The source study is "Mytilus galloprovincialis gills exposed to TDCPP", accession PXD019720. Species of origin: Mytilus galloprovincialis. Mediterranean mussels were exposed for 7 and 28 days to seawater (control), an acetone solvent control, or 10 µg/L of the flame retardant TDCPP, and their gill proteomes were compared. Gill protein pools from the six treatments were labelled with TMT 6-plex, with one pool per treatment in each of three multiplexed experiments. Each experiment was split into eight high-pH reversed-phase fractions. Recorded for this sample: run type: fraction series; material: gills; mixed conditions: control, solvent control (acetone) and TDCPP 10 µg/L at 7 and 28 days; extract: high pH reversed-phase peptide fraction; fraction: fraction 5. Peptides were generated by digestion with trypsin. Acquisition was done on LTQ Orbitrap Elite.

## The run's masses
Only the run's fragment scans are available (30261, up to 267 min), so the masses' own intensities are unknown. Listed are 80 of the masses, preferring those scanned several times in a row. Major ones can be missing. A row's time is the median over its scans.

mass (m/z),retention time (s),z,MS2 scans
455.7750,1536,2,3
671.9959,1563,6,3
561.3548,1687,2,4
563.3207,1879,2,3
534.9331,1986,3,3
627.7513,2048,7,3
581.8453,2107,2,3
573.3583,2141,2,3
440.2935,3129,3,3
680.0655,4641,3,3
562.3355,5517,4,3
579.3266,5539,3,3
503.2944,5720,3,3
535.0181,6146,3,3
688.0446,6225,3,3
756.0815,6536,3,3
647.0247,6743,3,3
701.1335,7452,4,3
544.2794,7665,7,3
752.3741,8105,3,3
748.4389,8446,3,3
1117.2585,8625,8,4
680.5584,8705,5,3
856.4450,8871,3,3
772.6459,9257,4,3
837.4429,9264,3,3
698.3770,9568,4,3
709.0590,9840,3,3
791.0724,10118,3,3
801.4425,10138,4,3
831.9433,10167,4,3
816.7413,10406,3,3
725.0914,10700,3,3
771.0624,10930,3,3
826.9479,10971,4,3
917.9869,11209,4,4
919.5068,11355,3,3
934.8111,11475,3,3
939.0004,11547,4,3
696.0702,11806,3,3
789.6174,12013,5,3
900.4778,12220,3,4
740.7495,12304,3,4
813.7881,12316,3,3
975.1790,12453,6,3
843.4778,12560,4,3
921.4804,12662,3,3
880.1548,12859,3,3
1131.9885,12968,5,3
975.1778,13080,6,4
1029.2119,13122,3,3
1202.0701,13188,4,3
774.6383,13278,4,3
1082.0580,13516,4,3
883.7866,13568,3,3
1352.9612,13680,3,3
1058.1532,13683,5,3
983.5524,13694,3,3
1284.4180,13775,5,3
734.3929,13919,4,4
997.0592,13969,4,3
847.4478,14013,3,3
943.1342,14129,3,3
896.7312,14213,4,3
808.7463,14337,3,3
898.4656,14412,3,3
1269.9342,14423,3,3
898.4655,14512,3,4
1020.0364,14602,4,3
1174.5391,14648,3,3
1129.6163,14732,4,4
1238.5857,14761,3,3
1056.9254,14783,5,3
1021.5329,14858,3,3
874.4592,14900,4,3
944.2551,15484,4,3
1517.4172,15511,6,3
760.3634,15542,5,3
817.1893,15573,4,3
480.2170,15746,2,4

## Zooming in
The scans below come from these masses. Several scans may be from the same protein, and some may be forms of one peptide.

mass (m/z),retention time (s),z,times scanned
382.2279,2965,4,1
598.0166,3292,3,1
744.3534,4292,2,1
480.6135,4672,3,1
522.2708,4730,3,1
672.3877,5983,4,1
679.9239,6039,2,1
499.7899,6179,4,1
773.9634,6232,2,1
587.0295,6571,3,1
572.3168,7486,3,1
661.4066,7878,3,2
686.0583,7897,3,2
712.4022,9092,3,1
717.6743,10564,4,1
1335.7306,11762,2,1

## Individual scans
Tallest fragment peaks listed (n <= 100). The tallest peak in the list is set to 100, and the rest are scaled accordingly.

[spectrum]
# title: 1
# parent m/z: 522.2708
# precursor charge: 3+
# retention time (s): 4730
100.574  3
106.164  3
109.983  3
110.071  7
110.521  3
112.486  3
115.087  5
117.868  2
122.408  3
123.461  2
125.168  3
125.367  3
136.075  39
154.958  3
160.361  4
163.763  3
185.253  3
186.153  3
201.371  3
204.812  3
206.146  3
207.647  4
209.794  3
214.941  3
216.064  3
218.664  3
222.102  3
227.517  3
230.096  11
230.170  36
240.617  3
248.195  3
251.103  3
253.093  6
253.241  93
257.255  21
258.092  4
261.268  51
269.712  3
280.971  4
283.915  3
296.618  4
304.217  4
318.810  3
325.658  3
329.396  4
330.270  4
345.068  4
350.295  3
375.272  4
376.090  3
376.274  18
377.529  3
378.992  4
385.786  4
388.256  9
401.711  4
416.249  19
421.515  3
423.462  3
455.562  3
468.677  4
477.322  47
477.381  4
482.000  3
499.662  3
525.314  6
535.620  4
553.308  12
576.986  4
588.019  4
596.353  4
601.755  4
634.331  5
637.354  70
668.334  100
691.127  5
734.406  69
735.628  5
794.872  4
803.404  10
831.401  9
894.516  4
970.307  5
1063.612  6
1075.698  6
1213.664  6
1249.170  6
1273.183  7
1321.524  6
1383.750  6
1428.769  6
Peaks accounted for: 376.274 is y1 +K(tmt) | 477.322 is y2 +T | 637.354 is y3 +C(cam) | 734.406 is y4 +P | 416.249 is b1 +(tmt)-W | 553.308 is b2 +H | 668.334 is b3 +D | 831.401 is b4 +Y | 388.256 is a1 | 525.314 is a2 | 803.404 is a4 | 230.096 is int. PC(cam)-CO | 253.093 is int. HD | 258.092 is int. PC(cam) | 110.071 is H immonium | 136.075 is Y immonium | 230.170 is tag ion
Rank 1: (tmt)-WHDYPC(cam)TK(tmt)
Posterior probability: 99%
Source protein: C-type lectin domain-containing protein (MGAL_10B070121, A0A8B6HL76)

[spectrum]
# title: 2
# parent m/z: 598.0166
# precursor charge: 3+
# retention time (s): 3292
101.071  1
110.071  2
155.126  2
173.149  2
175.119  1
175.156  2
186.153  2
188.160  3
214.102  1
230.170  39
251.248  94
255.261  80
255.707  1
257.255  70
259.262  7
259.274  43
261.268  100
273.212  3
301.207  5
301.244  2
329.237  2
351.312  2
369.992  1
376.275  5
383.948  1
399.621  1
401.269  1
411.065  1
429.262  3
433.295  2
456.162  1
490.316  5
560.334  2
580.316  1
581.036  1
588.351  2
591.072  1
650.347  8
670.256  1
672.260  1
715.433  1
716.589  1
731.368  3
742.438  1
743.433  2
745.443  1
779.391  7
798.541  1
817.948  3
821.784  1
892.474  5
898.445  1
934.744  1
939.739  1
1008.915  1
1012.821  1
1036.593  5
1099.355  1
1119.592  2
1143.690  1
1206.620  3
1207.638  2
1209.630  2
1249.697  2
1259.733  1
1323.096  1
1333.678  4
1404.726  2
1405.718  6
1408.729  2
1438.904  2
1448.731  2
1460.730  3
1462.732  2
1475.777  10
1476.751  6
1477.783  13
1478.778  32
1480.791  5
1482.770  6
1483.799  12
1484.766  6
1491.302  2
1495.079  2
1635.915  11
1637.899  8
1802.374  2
Peaks accounted for: 376.275 is y1 +K(tmt) | 433.295 is y2 +G | 490.316 is y3 +G | 650.347 is y4 +C(cam) | 779.391 is y5 +E | 892.474 is y6 +I | 301.207 is b1 +(tmt)-A | 429.262 is b2 +Q | 273.212 is a1 | 401.269 is a2 | 101.071 is Q immonium | 230.170 is tag ion
Rank 1: (tmt)-AQGGK(tmt)IEC(cam)GGK(tmt)
Posterior probability: 90%
Source protein: aldehyde dehydrogenase (NAD(+)) (MGAL_10B008825, A0A8B6G8I1)

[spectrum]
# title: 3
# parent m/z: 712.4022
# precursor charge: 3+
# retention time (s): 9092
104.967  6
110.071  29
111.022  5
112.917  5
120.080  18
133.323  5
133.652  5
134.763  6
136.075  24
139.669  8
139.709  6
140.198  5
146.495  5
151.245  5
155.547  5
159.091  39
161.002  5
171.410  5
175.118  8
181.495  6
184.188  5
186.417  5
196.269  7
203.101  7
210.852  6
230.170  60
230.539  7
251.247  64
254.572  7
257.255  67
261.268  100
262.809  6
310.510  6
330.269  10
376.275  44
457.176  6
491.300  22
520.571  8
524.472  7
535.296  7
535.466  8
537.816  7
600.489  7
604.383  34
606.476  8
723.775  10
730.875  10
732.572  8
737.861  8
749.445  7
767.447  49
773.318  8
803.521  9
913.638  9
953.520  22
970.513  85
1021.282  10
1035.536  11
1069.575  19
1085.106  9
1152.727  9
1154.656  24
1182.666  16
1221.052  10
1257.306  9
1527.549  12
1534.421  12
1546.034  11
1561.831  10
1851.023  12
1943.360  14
Peaks accounted for: 376.275 is y1 +K(tmt) | 491.300 is y2 +D | 604.383 is y3 +L | 767.447 is y4 +Y | 953.520 is y5 +W | 970.513 is b7 | 1069.575 is b8 +V | 535.296 is b8++ | 1182.666 is b9 +I | 749.445 is y4-H2O | 136.075 is Y immonium | 159.091 is W immonium | 230.170 is tag ion
Rank 1: (tmt)-VRPTN(deam)GDVIWYLDK(tmt)
Posterior probability: 90%
Source protein: 6-phosphogluconolactonase (MGAL_10B018341, A0A8B6DR60)

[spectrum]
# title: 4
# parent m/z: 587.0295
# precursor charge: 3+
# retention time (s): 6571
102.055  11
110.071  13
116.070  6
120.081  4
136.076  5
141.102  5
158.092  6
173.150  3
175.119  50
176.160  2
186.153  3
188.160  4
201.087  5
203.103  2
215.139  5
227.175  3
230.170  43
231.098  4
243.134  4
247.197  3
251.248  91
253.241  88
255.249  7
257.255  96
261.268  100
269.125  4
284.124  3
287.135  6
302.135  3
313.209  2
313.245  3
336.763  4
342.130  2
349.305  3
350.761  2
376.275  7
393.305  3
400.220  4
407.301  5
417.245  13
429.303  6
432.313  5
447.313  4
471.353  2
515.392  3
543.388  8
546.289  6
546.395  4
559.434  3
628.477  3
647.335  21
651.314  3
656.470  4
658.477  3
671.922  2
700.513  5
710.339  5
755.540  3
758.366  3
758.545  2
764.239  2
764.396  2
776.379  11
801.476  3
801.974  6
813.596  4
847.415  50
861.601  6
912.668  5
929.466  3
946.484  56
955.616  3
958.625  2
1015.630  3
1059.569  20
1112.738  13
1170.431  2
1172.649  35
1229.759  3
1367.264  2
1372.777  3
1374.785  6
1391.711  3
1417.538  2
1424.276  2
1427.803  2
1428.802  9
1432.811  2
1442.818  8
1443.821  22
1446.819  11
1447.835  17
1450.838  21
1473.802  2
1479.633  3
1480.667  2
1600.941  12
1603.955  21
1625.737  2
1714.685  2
Peaks accounted for: 175.119 is y1 +R | 417.245 is y3 +LE | 546.289 is y4 +E | 647.335 is y5 +T | 776.379 is y6 +E | 847.415 is y7 +A | 946.484 is y8 +V | 1059.569 is y9 +I | 1172.649 is y10 +L | 700.513 is b2 +(tmt)-K(tmt)L | 350.761 is b2++ | 813.596 is b3 +I | 407.301 is b3++ | 912.668 is b4 +V | 1112.738 is b6 +AE | 671.922 is b8++ +TE | 158.092 is y1-NH3 | 287.135 is y2-NH3 | 400.220 is y3-NH3 | 758.366 is y6-H2O | 929.466 is y8-NH3 | 559.434 is a1 | 284.124 is int. AET-H2O | 302.135 is int. AET | 102.055 is E immonium | 230.170 is tag ion
Rank 1: (tmt)-K(tmt)LIVAETELER
Posterior probability: 99%
Source protein: Tropomyosin (MGAL_10B038529, A0A8B6F4Z9)

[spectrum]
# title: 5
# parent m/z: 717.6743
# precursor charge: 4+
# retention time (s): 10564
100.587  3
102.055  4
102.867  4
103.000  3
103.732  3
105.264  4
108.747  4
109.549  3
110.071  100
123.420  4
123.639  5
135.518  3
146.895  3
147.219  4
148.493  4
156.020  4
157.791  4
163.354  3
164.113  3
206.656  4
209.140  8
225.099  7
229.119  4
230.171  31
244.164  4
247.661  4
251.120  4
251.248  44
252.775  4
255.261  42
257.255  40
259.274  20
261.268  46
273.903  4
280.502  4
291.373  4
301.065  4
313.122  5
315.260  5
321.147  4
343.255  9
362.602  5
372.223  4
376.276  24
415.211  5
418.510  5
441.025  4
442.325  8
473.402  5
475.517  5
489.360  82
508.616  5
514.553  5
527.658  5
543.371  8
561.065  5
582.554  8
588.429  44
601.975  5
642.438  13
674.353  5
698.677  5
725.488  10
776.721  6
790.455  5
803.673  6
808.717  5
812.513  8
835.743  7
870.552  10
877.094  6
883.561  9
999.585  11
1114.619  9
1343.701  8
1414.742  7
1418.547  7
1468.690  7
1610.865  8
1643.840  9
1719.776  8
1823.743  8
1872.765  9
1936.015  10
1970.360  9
Peaks accounted for: 376.276 is y1 +K(tmt) | 489.360 is y2 +L | 588.429 is y3 +V | 725.488 is y4 +H | 812.513 is y5 +S | 883.561 is y6 +A | 343.255 is b1 +(tmt)-I | 442.325 is b2 +V | 543.371 is b3 +T | 642.438 is b4 +V | 870.552 is b6 +LD | 999.585 is b7 +E | 1114.619 is b8 +D | 315.260 is a1 | 102.055 is E immonium | 110.071 is H immonium | 230.171 is tag ion
Rank 1: (tmt)-IVTVLDEDK(tmt)DGIIDASHVLK(tmt)
Posterior probability: 99%
Source protein: Mitochondrial proton/calcium exchanger protein (MGAL_10B055056, A0A8B6GYG8)

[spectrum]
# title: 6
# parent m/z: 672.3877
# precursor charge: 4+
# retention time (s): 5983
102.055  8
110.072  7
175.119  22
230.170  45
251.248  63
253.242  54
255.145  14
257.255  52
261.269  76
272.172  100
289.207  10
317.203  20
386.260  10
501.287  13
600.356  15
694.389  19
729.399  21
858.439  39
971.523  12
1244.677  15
Peaks accounted for: 175.119 is y1 +R | 272.172 is y2 +P | 694.389 is y6 | 317.203 is b1 +(tmt)-S | 501.287 is b3 +PS | 600.356 is b4 +V | 729.399 is b5 +E | 858.439 is b6 +E | 971.523 is b7 +L | 255.145 is y2-NH3 | 1244.677 is y11-NH3 | 289.207 is a1 | 386.260 is a2 | 102.055 is E immonium | 230.170 is tag ion
Rank 1: (tmt)-SPSVEELPK(tmt)PQSVRPVPEPR
Posterior probability: 90%
Source protein: Myosin XVIII (MGAL_10B019248, A0A8B6FHP7)

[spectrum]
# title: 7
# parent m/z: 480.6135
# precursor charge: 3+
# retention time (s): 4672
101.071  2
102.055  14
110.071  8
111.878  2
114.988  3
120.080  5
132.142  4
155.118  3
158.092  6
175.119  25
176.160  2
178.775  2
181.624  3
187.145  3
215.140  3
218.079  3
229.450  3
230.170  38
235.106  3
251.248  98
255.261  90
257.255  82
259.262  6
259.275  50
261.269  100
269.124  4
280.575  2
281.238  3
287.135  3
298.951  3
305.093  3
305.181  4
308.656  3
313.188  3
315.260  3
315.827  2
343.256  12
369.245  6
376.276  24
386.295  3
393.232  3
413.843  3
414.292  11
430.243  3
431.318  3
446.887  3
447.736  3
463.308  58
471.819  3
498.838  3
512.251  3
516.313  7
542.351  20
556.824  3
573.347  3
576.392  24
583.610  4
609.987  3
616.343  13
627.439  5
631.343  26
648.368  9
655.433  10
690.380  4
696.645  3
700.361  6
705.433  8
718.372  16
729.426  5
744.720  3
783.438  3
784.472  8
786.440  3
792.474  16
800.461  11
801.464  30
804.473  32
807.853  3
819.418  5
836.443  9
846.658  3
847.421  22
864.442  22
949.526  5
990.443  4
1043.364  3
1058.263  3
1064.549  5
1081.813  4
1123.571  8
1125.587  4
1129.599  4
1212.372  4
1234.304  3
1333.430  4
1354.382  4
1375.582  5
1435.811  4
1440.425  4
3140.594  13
Peaks accounted for: 376.276 is y1 +K(tmt) | 463.308 is y2 +S | 576.392 is y3 +L | 705.433 is y4 +E | 792.474 is y5 +S | 648.368 is b3 +(tmt)-RFD | 864.442 is b5 +SE | 1064.549 is b7 +LS | 516.313 is b2-NH3 | 631.343 is b3-NH3 | 718.372 is b4-NH3 | 847.421 is b5-NH3 | 836.443 is a5 | 102.055 is E immonium | 120.080 is F immonium | 230.170 is tag ion
Rank 1: (tmt)-RFDSELSK(tmt)
Posterior probability: 98%
Source protein: Myosin XVIII (MGAL_10B019248, A0A8B6FHP7)

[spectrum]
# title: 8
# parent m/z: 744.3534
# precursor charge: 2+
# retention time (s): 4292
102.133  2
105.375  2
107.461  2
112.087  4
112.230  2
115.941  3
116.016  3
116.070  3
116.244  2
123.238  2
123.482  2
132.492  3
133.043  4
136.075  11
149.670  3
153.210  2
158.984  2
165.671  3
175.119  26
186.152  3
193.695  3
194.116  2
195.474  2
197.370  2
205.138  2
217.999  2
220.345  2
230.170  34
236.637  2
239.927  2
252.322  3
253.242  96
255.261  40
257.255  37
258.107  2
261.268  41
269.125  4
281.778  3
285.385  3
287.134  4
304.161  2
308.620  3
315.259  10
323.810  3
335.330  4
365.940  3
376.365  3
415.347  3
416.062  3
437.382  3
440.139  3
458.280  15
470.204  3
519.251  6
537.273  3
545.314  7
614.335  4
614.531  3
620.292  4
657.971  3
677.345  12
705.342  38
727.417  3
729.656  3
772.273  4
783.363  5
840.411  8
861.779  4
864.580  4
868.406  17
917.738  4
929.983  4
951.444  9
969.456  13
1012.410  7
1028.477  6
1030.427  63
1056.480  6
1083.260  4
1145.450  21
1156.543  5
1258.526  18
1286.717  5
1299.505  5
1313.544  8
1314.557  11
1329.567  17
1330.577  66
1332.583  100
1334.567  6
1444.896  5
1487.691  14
Peaks accounted for: 175.119 is y1 +R | 304.161 is y2 +E | 519.251 is y4 +SQ | 783.363 is y6 +YT | 1030.427 is y8 +SC(cam) | 1145.450 is y9 +D | 458.280 is b2 +(tmt)-LD | 545.314 is b3 +S | 705.342 is b4 +C(cam) | 868.406 is b5 +Y | 969.456 is b6 +T | 1056.480 is b7 +S | 287.134 is y2-NH3 | 1012.410 is y8-H2O | 951.444 is b6-H2O | 315.259 is a1 | 677.345 is a4 | 840.411 is a5 | 1487.691 is prec | 112.087 is R-NH3 immonium | 133.043 is C(cam) immonium | 136.075 is Y immonium | 230.170 is tag ion
Rank 1: (tmt)-LDSC(cam)YTSQER
Posterior probability: 99%
Source protein: C-type lectin domain-containing protein (MGAL_10B070121, A0A8B6HL76)

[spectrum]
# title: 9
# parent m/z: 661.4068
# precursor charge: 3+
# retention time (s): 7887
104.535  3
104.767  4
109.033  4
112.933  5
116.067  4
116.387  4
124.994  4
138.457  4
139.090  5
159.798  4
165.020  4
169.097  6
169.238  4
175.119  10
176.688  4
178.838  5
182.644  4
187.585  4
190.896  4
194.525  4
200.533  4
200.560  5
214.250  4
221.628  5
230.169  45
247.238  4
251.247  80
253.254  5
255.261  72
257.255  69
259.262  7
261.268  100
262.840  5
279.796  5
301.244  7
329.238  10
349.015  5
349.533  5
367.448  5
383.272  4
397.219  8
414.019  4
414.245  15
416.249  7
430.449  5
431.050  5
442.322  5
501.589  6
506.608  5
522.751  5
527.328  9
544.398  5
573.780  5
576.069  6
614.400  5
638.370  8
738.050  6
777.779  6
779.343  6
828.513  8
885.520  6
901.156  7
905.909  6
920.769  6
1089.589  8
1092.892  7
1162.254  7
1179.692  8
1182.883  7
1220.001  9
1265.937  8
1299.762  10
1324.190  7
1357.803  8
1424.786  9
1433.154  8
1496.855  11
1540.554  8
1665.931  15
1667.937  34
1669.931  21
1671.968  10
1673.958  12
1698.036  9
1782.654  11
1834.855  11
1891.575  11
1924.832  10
Peaks accounted for: 175.119 is y1 +R | 414.245 is y4 +PAA | 527.328 is y5 +L | 329.238 is b1 +(tmt)-V | 442.322 is b2 +L | 397.219 is y4-NH3 | 301.244 is a1 | 230.169 is tag ion
Rank 1: (tmt)-VLEGK(tmt)EEVLLPAAR
Posterior probability: 90%
Source protein: 6-phosphogluconolactonase (MGAL_10B018341, A0A8B6DR60)

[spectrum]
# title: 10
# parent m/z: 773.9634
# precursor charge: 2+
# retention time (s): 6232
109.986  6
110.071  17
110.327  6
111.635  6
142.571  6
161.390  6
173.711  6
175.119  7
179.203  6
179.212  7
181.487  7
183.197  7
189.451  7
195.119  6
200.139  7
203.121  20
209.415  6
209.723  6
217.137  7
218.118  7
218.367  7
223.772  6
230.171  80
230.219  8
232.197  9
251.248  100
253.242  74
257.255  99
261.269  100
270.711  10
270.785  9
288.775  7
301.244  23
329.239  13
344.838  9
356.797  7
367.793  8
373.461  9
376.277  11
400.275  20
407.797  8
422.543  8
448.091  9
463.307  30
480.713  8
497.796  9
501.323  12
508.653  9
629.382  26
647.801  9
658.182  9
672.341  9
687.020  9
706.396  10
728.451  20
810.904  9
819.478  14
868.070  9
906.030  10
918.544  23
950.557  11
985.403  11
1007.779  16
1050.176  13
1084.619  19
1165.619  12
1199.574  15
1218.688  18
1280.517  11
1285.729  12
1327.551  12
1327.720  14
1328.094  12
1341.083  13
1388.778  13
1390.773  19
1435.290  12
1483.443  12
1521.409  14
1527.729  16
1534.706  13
Peaks accounted for: 376.277 is y1 +K(tmt) | 463.307 is y2 +S | 706.396 is y4 +QD | 819.478 is y5 +L | 918.544 is y6 +V | 1218.688 is y9 +ATQ | 329.239 is b1 +(tmt)-V | 400.275 is b2 +A | 501.323 is b3 +T | 629.382 is b4 +Q | 728.451 is b5 +V | 1084.619 is b8 +LQD | 301.244 is a1 | 230.171 is tag ion
Rank 1: (tmt)-VATQVLQDSK(tmt)
Posterior probability: 99%
Source protein: Myosin XVIII (MGAL_10B019248, A0A8B6FHP7)

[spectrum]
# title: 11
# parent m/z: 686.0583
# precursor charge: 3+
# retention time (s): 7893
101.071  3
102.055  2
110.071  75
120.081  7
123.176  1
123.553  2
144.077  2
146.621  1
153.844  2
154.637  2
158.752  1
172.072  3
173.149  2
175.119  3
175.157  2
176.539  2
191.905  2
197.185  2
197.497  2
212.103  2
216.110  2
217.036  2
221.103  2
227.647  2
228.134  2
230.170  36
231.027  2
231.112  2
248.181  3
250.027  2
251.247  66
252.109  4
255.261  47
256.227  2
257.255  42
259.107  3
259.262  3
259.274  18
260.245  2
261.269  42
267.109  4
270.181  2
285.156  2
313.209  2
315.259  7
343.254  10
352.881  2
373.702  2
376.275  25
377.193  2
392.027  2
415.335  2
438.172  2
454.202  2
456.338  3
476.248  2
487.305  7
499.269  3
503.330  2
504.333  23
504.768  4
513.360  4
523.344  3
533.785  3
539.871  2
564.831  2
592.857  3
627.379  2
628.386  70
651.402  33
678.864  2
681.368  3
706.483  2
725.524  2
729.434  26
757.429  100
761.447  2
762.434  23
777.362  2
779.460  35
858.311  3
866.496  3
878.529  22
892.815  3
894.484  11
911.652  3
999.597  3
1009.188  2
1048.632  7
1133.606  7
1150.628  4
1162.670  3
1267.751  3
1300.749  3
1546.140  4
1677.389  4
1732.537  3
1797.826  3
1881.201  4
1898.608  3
Peaks accounted for: 376.275 is y1 +K(tmt) | 504.333 is y2 +Q | 651.402 is y3 +F | 779.460 is y4 +Q | 878.529 is y5 +V | 1048.632 is y7 +GL | 1162.670 is y8 +N | 343.254 is b1 +(tmt)-I | 456.338 is b2 +L | 513.360 is b3 +G | 628.386 is b4 +D | 757.429 is b5 +E | 894.484 is b6 +H | 504.768 is b7++ +N | 487.305 is y2-NH3 | 761.447 is y4-H2O | 762.434 is y4-NH3 | 315.259 is a1 | 729.434 is a5 | 866.496 is a6 | 144.077 is int. NG-CO | 172.072 is int. NG | 228.134 is int. VQ | 252.109 is int. HN | 267.109 is int. EH | 270.181 is int. GLV | 285.156 is int. NGL | 438.172 is int. EHNG | 101.071 is Q immonium | 102.055 is E immonium | 110.071 is H immonium | 120.081 is F immonium | 230.170 is tag ion
Rank 1: (tmt)-ILGDEHNGLVQFQK(tmt)
Posterior probability: 99%
Source protein: Methyltransferase domain-containing protein (MGAL_10B077778, A0A8B6DHM6)

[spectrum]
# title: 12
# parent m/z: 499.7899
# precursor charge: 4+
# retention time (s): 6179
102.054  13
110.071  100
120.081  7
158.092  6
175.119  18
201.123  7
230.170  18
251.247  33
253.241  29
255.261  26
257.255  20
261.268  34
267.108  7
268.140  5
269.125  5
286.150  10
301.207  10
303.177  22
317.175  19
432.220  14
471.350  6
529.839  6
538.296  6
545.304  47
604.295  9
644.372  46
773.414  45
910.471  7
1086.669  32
Peaks accounted for: 175.119 is y1 +R | 303.177 is y2 +Q | 432.220 is y3 +E | 545.304 is y4 +L | 644.372 is y5 +V | 773.414 is y6 +E | 910.471 is y7 +H | 301.207 is b1 +(tmt)-A | 1086.669 is b5 | 158.092 is y1-NH3 | 286.150 is y2-NH3 | 604.295 is y9-H2O++ | 267.108 is int. EH | 471.350 is int. LK(tmt) | 102.054 is E immonium | 110.071 is H immonium | 230.170 is tag ion
Rank 1: (tmt)-ALK(tmt)WEHEVLEQR
Posterior probability: 99%
Source protein: Dynein regulatory complex subunit 4 (MGAL_10B047056, A0A8B6FMQ5)

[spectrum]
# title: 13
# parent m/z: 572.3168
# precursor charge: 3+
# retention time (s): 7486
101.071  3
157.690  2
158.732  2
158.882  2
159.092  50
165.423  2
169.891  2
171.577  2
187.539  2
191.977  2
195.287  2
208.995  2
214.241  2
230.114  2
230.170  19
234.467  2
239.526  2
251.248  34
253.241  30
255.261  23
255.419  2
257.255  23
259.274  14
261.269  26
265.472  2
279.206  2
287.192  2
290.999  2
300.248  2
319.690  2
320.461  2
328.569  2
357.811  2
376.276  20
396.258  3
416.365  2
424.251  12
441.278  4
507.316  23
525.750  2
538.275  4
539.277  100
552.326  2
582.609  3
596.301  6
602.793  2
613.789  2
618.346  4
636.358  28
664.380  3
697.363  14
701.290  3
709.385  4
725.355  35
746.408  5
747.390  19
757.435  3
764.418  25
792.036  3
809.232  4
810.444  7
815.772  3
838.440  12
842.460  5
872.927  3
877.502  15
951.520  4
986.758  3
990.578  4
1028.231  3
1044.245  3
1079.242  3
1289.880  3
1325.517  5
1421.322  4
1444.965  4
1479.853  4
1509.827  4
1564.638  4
Peaks accounted for: 376.276 is y1 +K(tmt) | 507.316 is y2 +M | 636.358 is y3 +E | 764.418 is y4 +Q | 877.502 is y5 +L | 990.578 is y6 +I | 287.192 is b1 +(tmt)-G | 424.251 is b2 +H | 539.277 is b3 +D | 725.355 is b4 +W | 838.440 is b5 +I | 951.520 is b6 +L | 618.346 is y3-H2O | 746.408 is y4-H2O | 747.390 is y4-NH3 | 596.301 is b8-NH3++ | 396.258 is a2 | 697.363 is a4 | 810.444 is a5 | 101.071 is Q immonium | 159.092 is W immonium | 230.170 is tag ion
Rank 1: (tmt)-GHDWILQEMK(tmt)
Posterior probability: 99%
Source protein: NADH dehydrogenase [ubiquinone] flavoprotein 1, mitochondrial (MGAL_10B050832, A0A8B6BFI3)

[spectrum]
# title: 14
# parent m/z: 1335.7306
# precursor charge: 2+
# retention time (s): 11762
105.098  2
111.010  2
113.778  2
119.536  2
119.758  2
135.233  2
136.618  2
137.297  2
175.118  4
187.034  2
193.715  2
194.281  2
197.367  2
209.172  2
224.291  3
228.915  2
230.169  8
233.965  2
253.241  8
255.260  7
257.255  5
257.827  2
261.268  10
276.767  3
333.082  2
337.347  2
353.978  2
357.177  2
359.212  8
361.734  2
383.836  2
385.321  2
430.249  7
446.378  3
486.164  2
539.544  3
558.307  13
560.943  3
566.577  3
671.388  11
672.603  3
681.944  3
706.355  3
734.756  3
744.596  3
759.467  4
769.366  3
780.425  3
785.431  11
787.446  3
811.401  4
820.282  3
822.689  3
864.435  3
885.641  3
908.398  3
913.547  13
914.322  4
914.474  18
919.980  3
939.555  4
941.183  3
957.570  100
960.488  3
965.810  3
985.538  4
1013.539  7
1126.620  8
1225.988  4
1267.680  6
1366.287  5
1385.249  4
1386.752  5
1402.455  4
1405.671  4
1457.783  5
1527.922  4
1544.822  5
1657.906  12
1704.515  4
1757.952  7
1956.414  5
Peaks accounted for: 175.118 is y1 +R | 759.467 is y7 | 957.570 is y9 +PT | 1386.752 is y13 | 1457.783 is y14 +A | 1544.822 is y15 +S | 1657.906 is y16 +L | 359.212 is b1 +(tmt)-E | 430.249 is b2 +A | 558.307 is b3 +Q | 671.388 is b4 +L | 785.431 is b5 +N | 914.474 is b6 +E | 1013.539 is b7 +V | 1126.620 is b8 +L | 939.555 is y9-H2O | 1267.680 is b10-NH3 | 357.177 is int. LNE | 230.169 is tag ion
Rank 1: (tmt)-EAQLNEVLSASNLDPTALTVVTR
Posterior probability: 99%
Source protein: Dynein regulatory complex subunit 4 (MGAL_10B047056, A0A8B6FMQ5)

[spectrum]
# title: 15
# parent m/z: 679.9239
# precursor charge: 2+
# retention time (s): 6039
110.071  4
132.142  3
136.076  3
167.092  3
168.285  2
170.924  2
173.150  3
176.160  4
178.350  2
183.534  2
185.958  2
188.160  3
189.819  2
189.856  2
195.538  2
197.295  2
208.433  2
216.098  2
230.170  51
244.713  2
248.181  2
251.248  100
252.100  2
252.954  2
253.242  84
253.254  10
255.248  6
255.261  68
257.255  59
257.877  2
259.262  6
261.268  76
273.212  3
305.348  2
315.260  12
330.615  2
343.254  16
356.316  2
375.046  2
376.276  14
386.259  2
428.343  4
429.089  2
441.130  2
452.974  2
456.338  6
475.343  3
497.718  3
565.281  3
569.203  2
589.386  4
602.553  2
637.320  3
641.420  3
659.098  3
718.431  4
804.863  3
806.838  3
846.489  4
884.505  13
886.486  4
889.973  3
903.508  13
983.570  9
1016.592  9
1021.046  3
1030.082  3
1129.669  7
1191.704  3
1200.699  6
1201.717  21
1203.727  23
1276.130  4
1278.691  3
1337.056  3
Peaks accounted for: 376.276 is y1 +K(tmt) | 475.343 is y2 +V | 589.386 is y3 +N | 718.431 is y4 +E | 846.489 is y5 +Q | 903.508 is y6 +G | 1016.592 is y7 +L | 343.254 is b1 +(tmt)-L | 456.338 is b2 +L | 641.420 is b4 +GQ | 884.505 is b6 +EN | 983.570 is b7 +V | 886.486 is y6-NH3 | 315.260 is a1 | 428.343 is a2 | 230.170 is tag ion
Rank 1: (tmt)-LLGQENVK(tmt)
Posterior probability: 99%
Source protein: Mitochondrial proton/calcium exchanger protein (MGAL_10B055056, A0A8B6GYG8)

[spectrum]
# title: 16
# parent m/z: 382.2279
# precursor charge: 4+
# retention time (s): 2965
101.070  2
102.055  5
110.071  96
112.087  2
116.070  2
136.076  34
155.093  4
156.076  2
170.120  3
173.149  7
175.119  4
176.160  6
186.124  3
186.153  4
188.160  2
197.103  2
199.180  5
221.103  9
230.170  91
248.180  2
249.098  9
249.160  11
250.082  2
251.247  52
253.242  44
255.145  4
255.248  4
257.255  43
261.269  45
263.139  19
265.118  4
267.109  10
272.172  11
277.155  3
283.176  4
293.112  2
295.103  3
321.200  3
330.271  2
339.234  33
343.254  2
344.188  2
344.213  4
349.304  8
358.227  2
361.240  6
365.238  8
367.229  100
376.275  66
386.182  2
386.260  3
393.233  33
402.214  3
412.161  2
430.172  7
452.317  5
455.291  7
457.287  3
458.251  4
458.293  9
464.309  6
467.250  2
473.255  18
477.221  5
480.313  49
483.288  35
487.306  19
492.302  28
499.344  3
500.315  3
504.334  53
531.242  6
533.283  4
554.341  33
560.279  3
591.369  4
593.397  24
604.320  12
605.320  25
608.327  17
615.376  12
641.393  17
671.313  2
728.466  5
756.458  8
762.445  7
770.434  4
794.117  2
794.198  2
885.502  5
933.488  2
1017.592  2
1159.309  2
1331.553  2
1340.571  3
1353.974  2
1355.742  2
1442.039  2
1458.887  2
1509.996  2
Peaks accounted for: 376.275 is y1 +K(tmt) | 504.334 is y2 +Q | 641.393 is y3 +H | 321.200 is y3++ | 770.434 is y4 +E | 467.250 is y5++ +Y | 367.229 is b1 +(tmt)-H | 480.313 is b2 +L | 593.397 is b3 +L | 756.458 is b4 +Y | 885.502 is b5 +E | 487.306 is y2-NH3 | 458.251 is y5-H2O++ | 339.234 is a1 | 452.317 is a2 | 728.466 is a4 | 249.098 is int. EH-H2O | 249.160 is int. LY-CO | 265.118 is int. YE-CO | 267.109 is int. EH | 277.155 is int. LY | 293.112 is int. YE | 412.161 is int. YEH-H2O | 430.172 is int. YEH | 101.070 is Q immonium | 102.055 is E immonium | 110.071 is H immonium | 136.076 is Y immonium | 230.170 is tag ion
Rank 1: (tmt)-HLLYEHQK(tmt)
Posterior probability: 99%
Source protein: Dynein regulatory complex subunit 4 (MGAL_10B047056, A0A8B6FMQ5)

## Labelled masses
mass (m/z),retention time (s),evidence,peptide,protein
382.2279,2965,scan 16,(tmt)-HLLYEHQK(tmt),Dynein regulatory complex subunit 4 (A0A8B6FMQ5)
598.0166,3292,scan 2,(tmt)-AQGGK(tmt)IEC(cam)GGK(tmt),aldehyde dehydrogenase (NAD(+)) (A0A8B6G8I1)
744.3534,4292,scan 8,(tmt)-LDSC(cam)YTSQER,C-type lectin domain-containing protein (A0A8B6HL76)
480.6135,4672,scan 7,(tmt)-RFDSELSK(tmt),Myosin XVIII (A0A8B6FHP7)
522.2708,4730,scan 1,(tmt)-WHDYPC(cam)TK(tmt),C-type lectin domain-containing protein (A0A8B6HL76)
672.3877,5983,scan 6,(tmt)-SPSVEELPK(tmt)PQSVRPVPEPR,Myosin XVIII (A0A8B6FHP7)
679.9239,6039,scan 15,(tmt)-LLGQENVK(tmt),Mitochondrial proton/calcium exchanger protein (A0A8B6GYG8)
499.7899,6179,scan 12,(tmt)-ALK(tmt)WEHEVLEQR,Dynein regulatory complex subunit 4 (A0A8B6FMQ5)
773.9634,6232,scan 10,(tmt)-VATQVLQDSK(tmt),Myosin XVIII (A0A8B6FHP7)
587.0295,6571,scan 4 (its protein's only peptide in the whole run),(tmt)-K(tmt)LIVAETELER,Tropomyosin (A0A8B6F4Z9) (rests on one peptide)
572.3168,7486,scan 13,(tmt)-GHDWILQEMK(tmt),"NADH dehydrogenase [ubiquinone] flavoprotein 1, mitochondrial (A0A8B6BFI3)"
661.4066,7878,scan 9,(tmt)-VLEGK(tmt)EEVLLPAAR,6-phosphogluconolactonase (A0A8B6DR60)
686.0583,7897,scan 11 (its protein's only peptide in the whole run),(tmt)-ILGDEHNGLVQFQK(tmt),Methyltransferase domain-containing protein (A0A8B6DHM6) (rests on one peptide)
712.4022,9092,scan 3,(tmt)-VRPTN(deam)GDVIWYLDK(tmt),6-phosphogluconolactonase (A0A8B6DR60)
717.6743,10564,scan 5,(tmt)-IVTVLDEDK(tmt)DGIIDASHVLK(tmt),Mitochondrial proton/calcium exchanger protein (A0A8B6GYG8)
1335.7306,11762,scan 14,(tmt)-EAQLNEVLSASNLDPTALTVVTR,Dynein regulatory complex subunit 4 (A0A8B6FMQ5)

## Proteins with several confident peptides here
- Scans 1 and 8: 2 peptides of C-type lectin domain-containing protein (MGAL_10B070121, A0A8B6HL76). These scans cover residues 6-15 and 155-162 of its 265 residues.
- Scans 3 and 9: 2 peptides of 6-phosphogluconolactonase (MGAL_10B018341, A0A8B6DR60). These scans cover residues 206-233 of its 242 residues.
- Scans 5 and 15: 2 peptides of Mitochondrial proton/calcium exchanger protein (MGAL_10B055056, A0A8B6GYG8). These scans cover residues 705-724 and 728-735 of its 791 residues.
- Scans 6, 7 and 10: 3 peptides of Myosin XVIII (MGAL_10B019248, A0A8B6FHP7). These scans cover residues 97-116, 968-977 and 1458-1465 of its 1789 residues.
- Scans 12, 14 and 16: 3 peptides of Dynein regulatory complex subunit 4 (MGAL_10B047056, A0A8B6FMQ5). These scans cover residues 395-402, 614-625 and 673-695 of its 769 residues.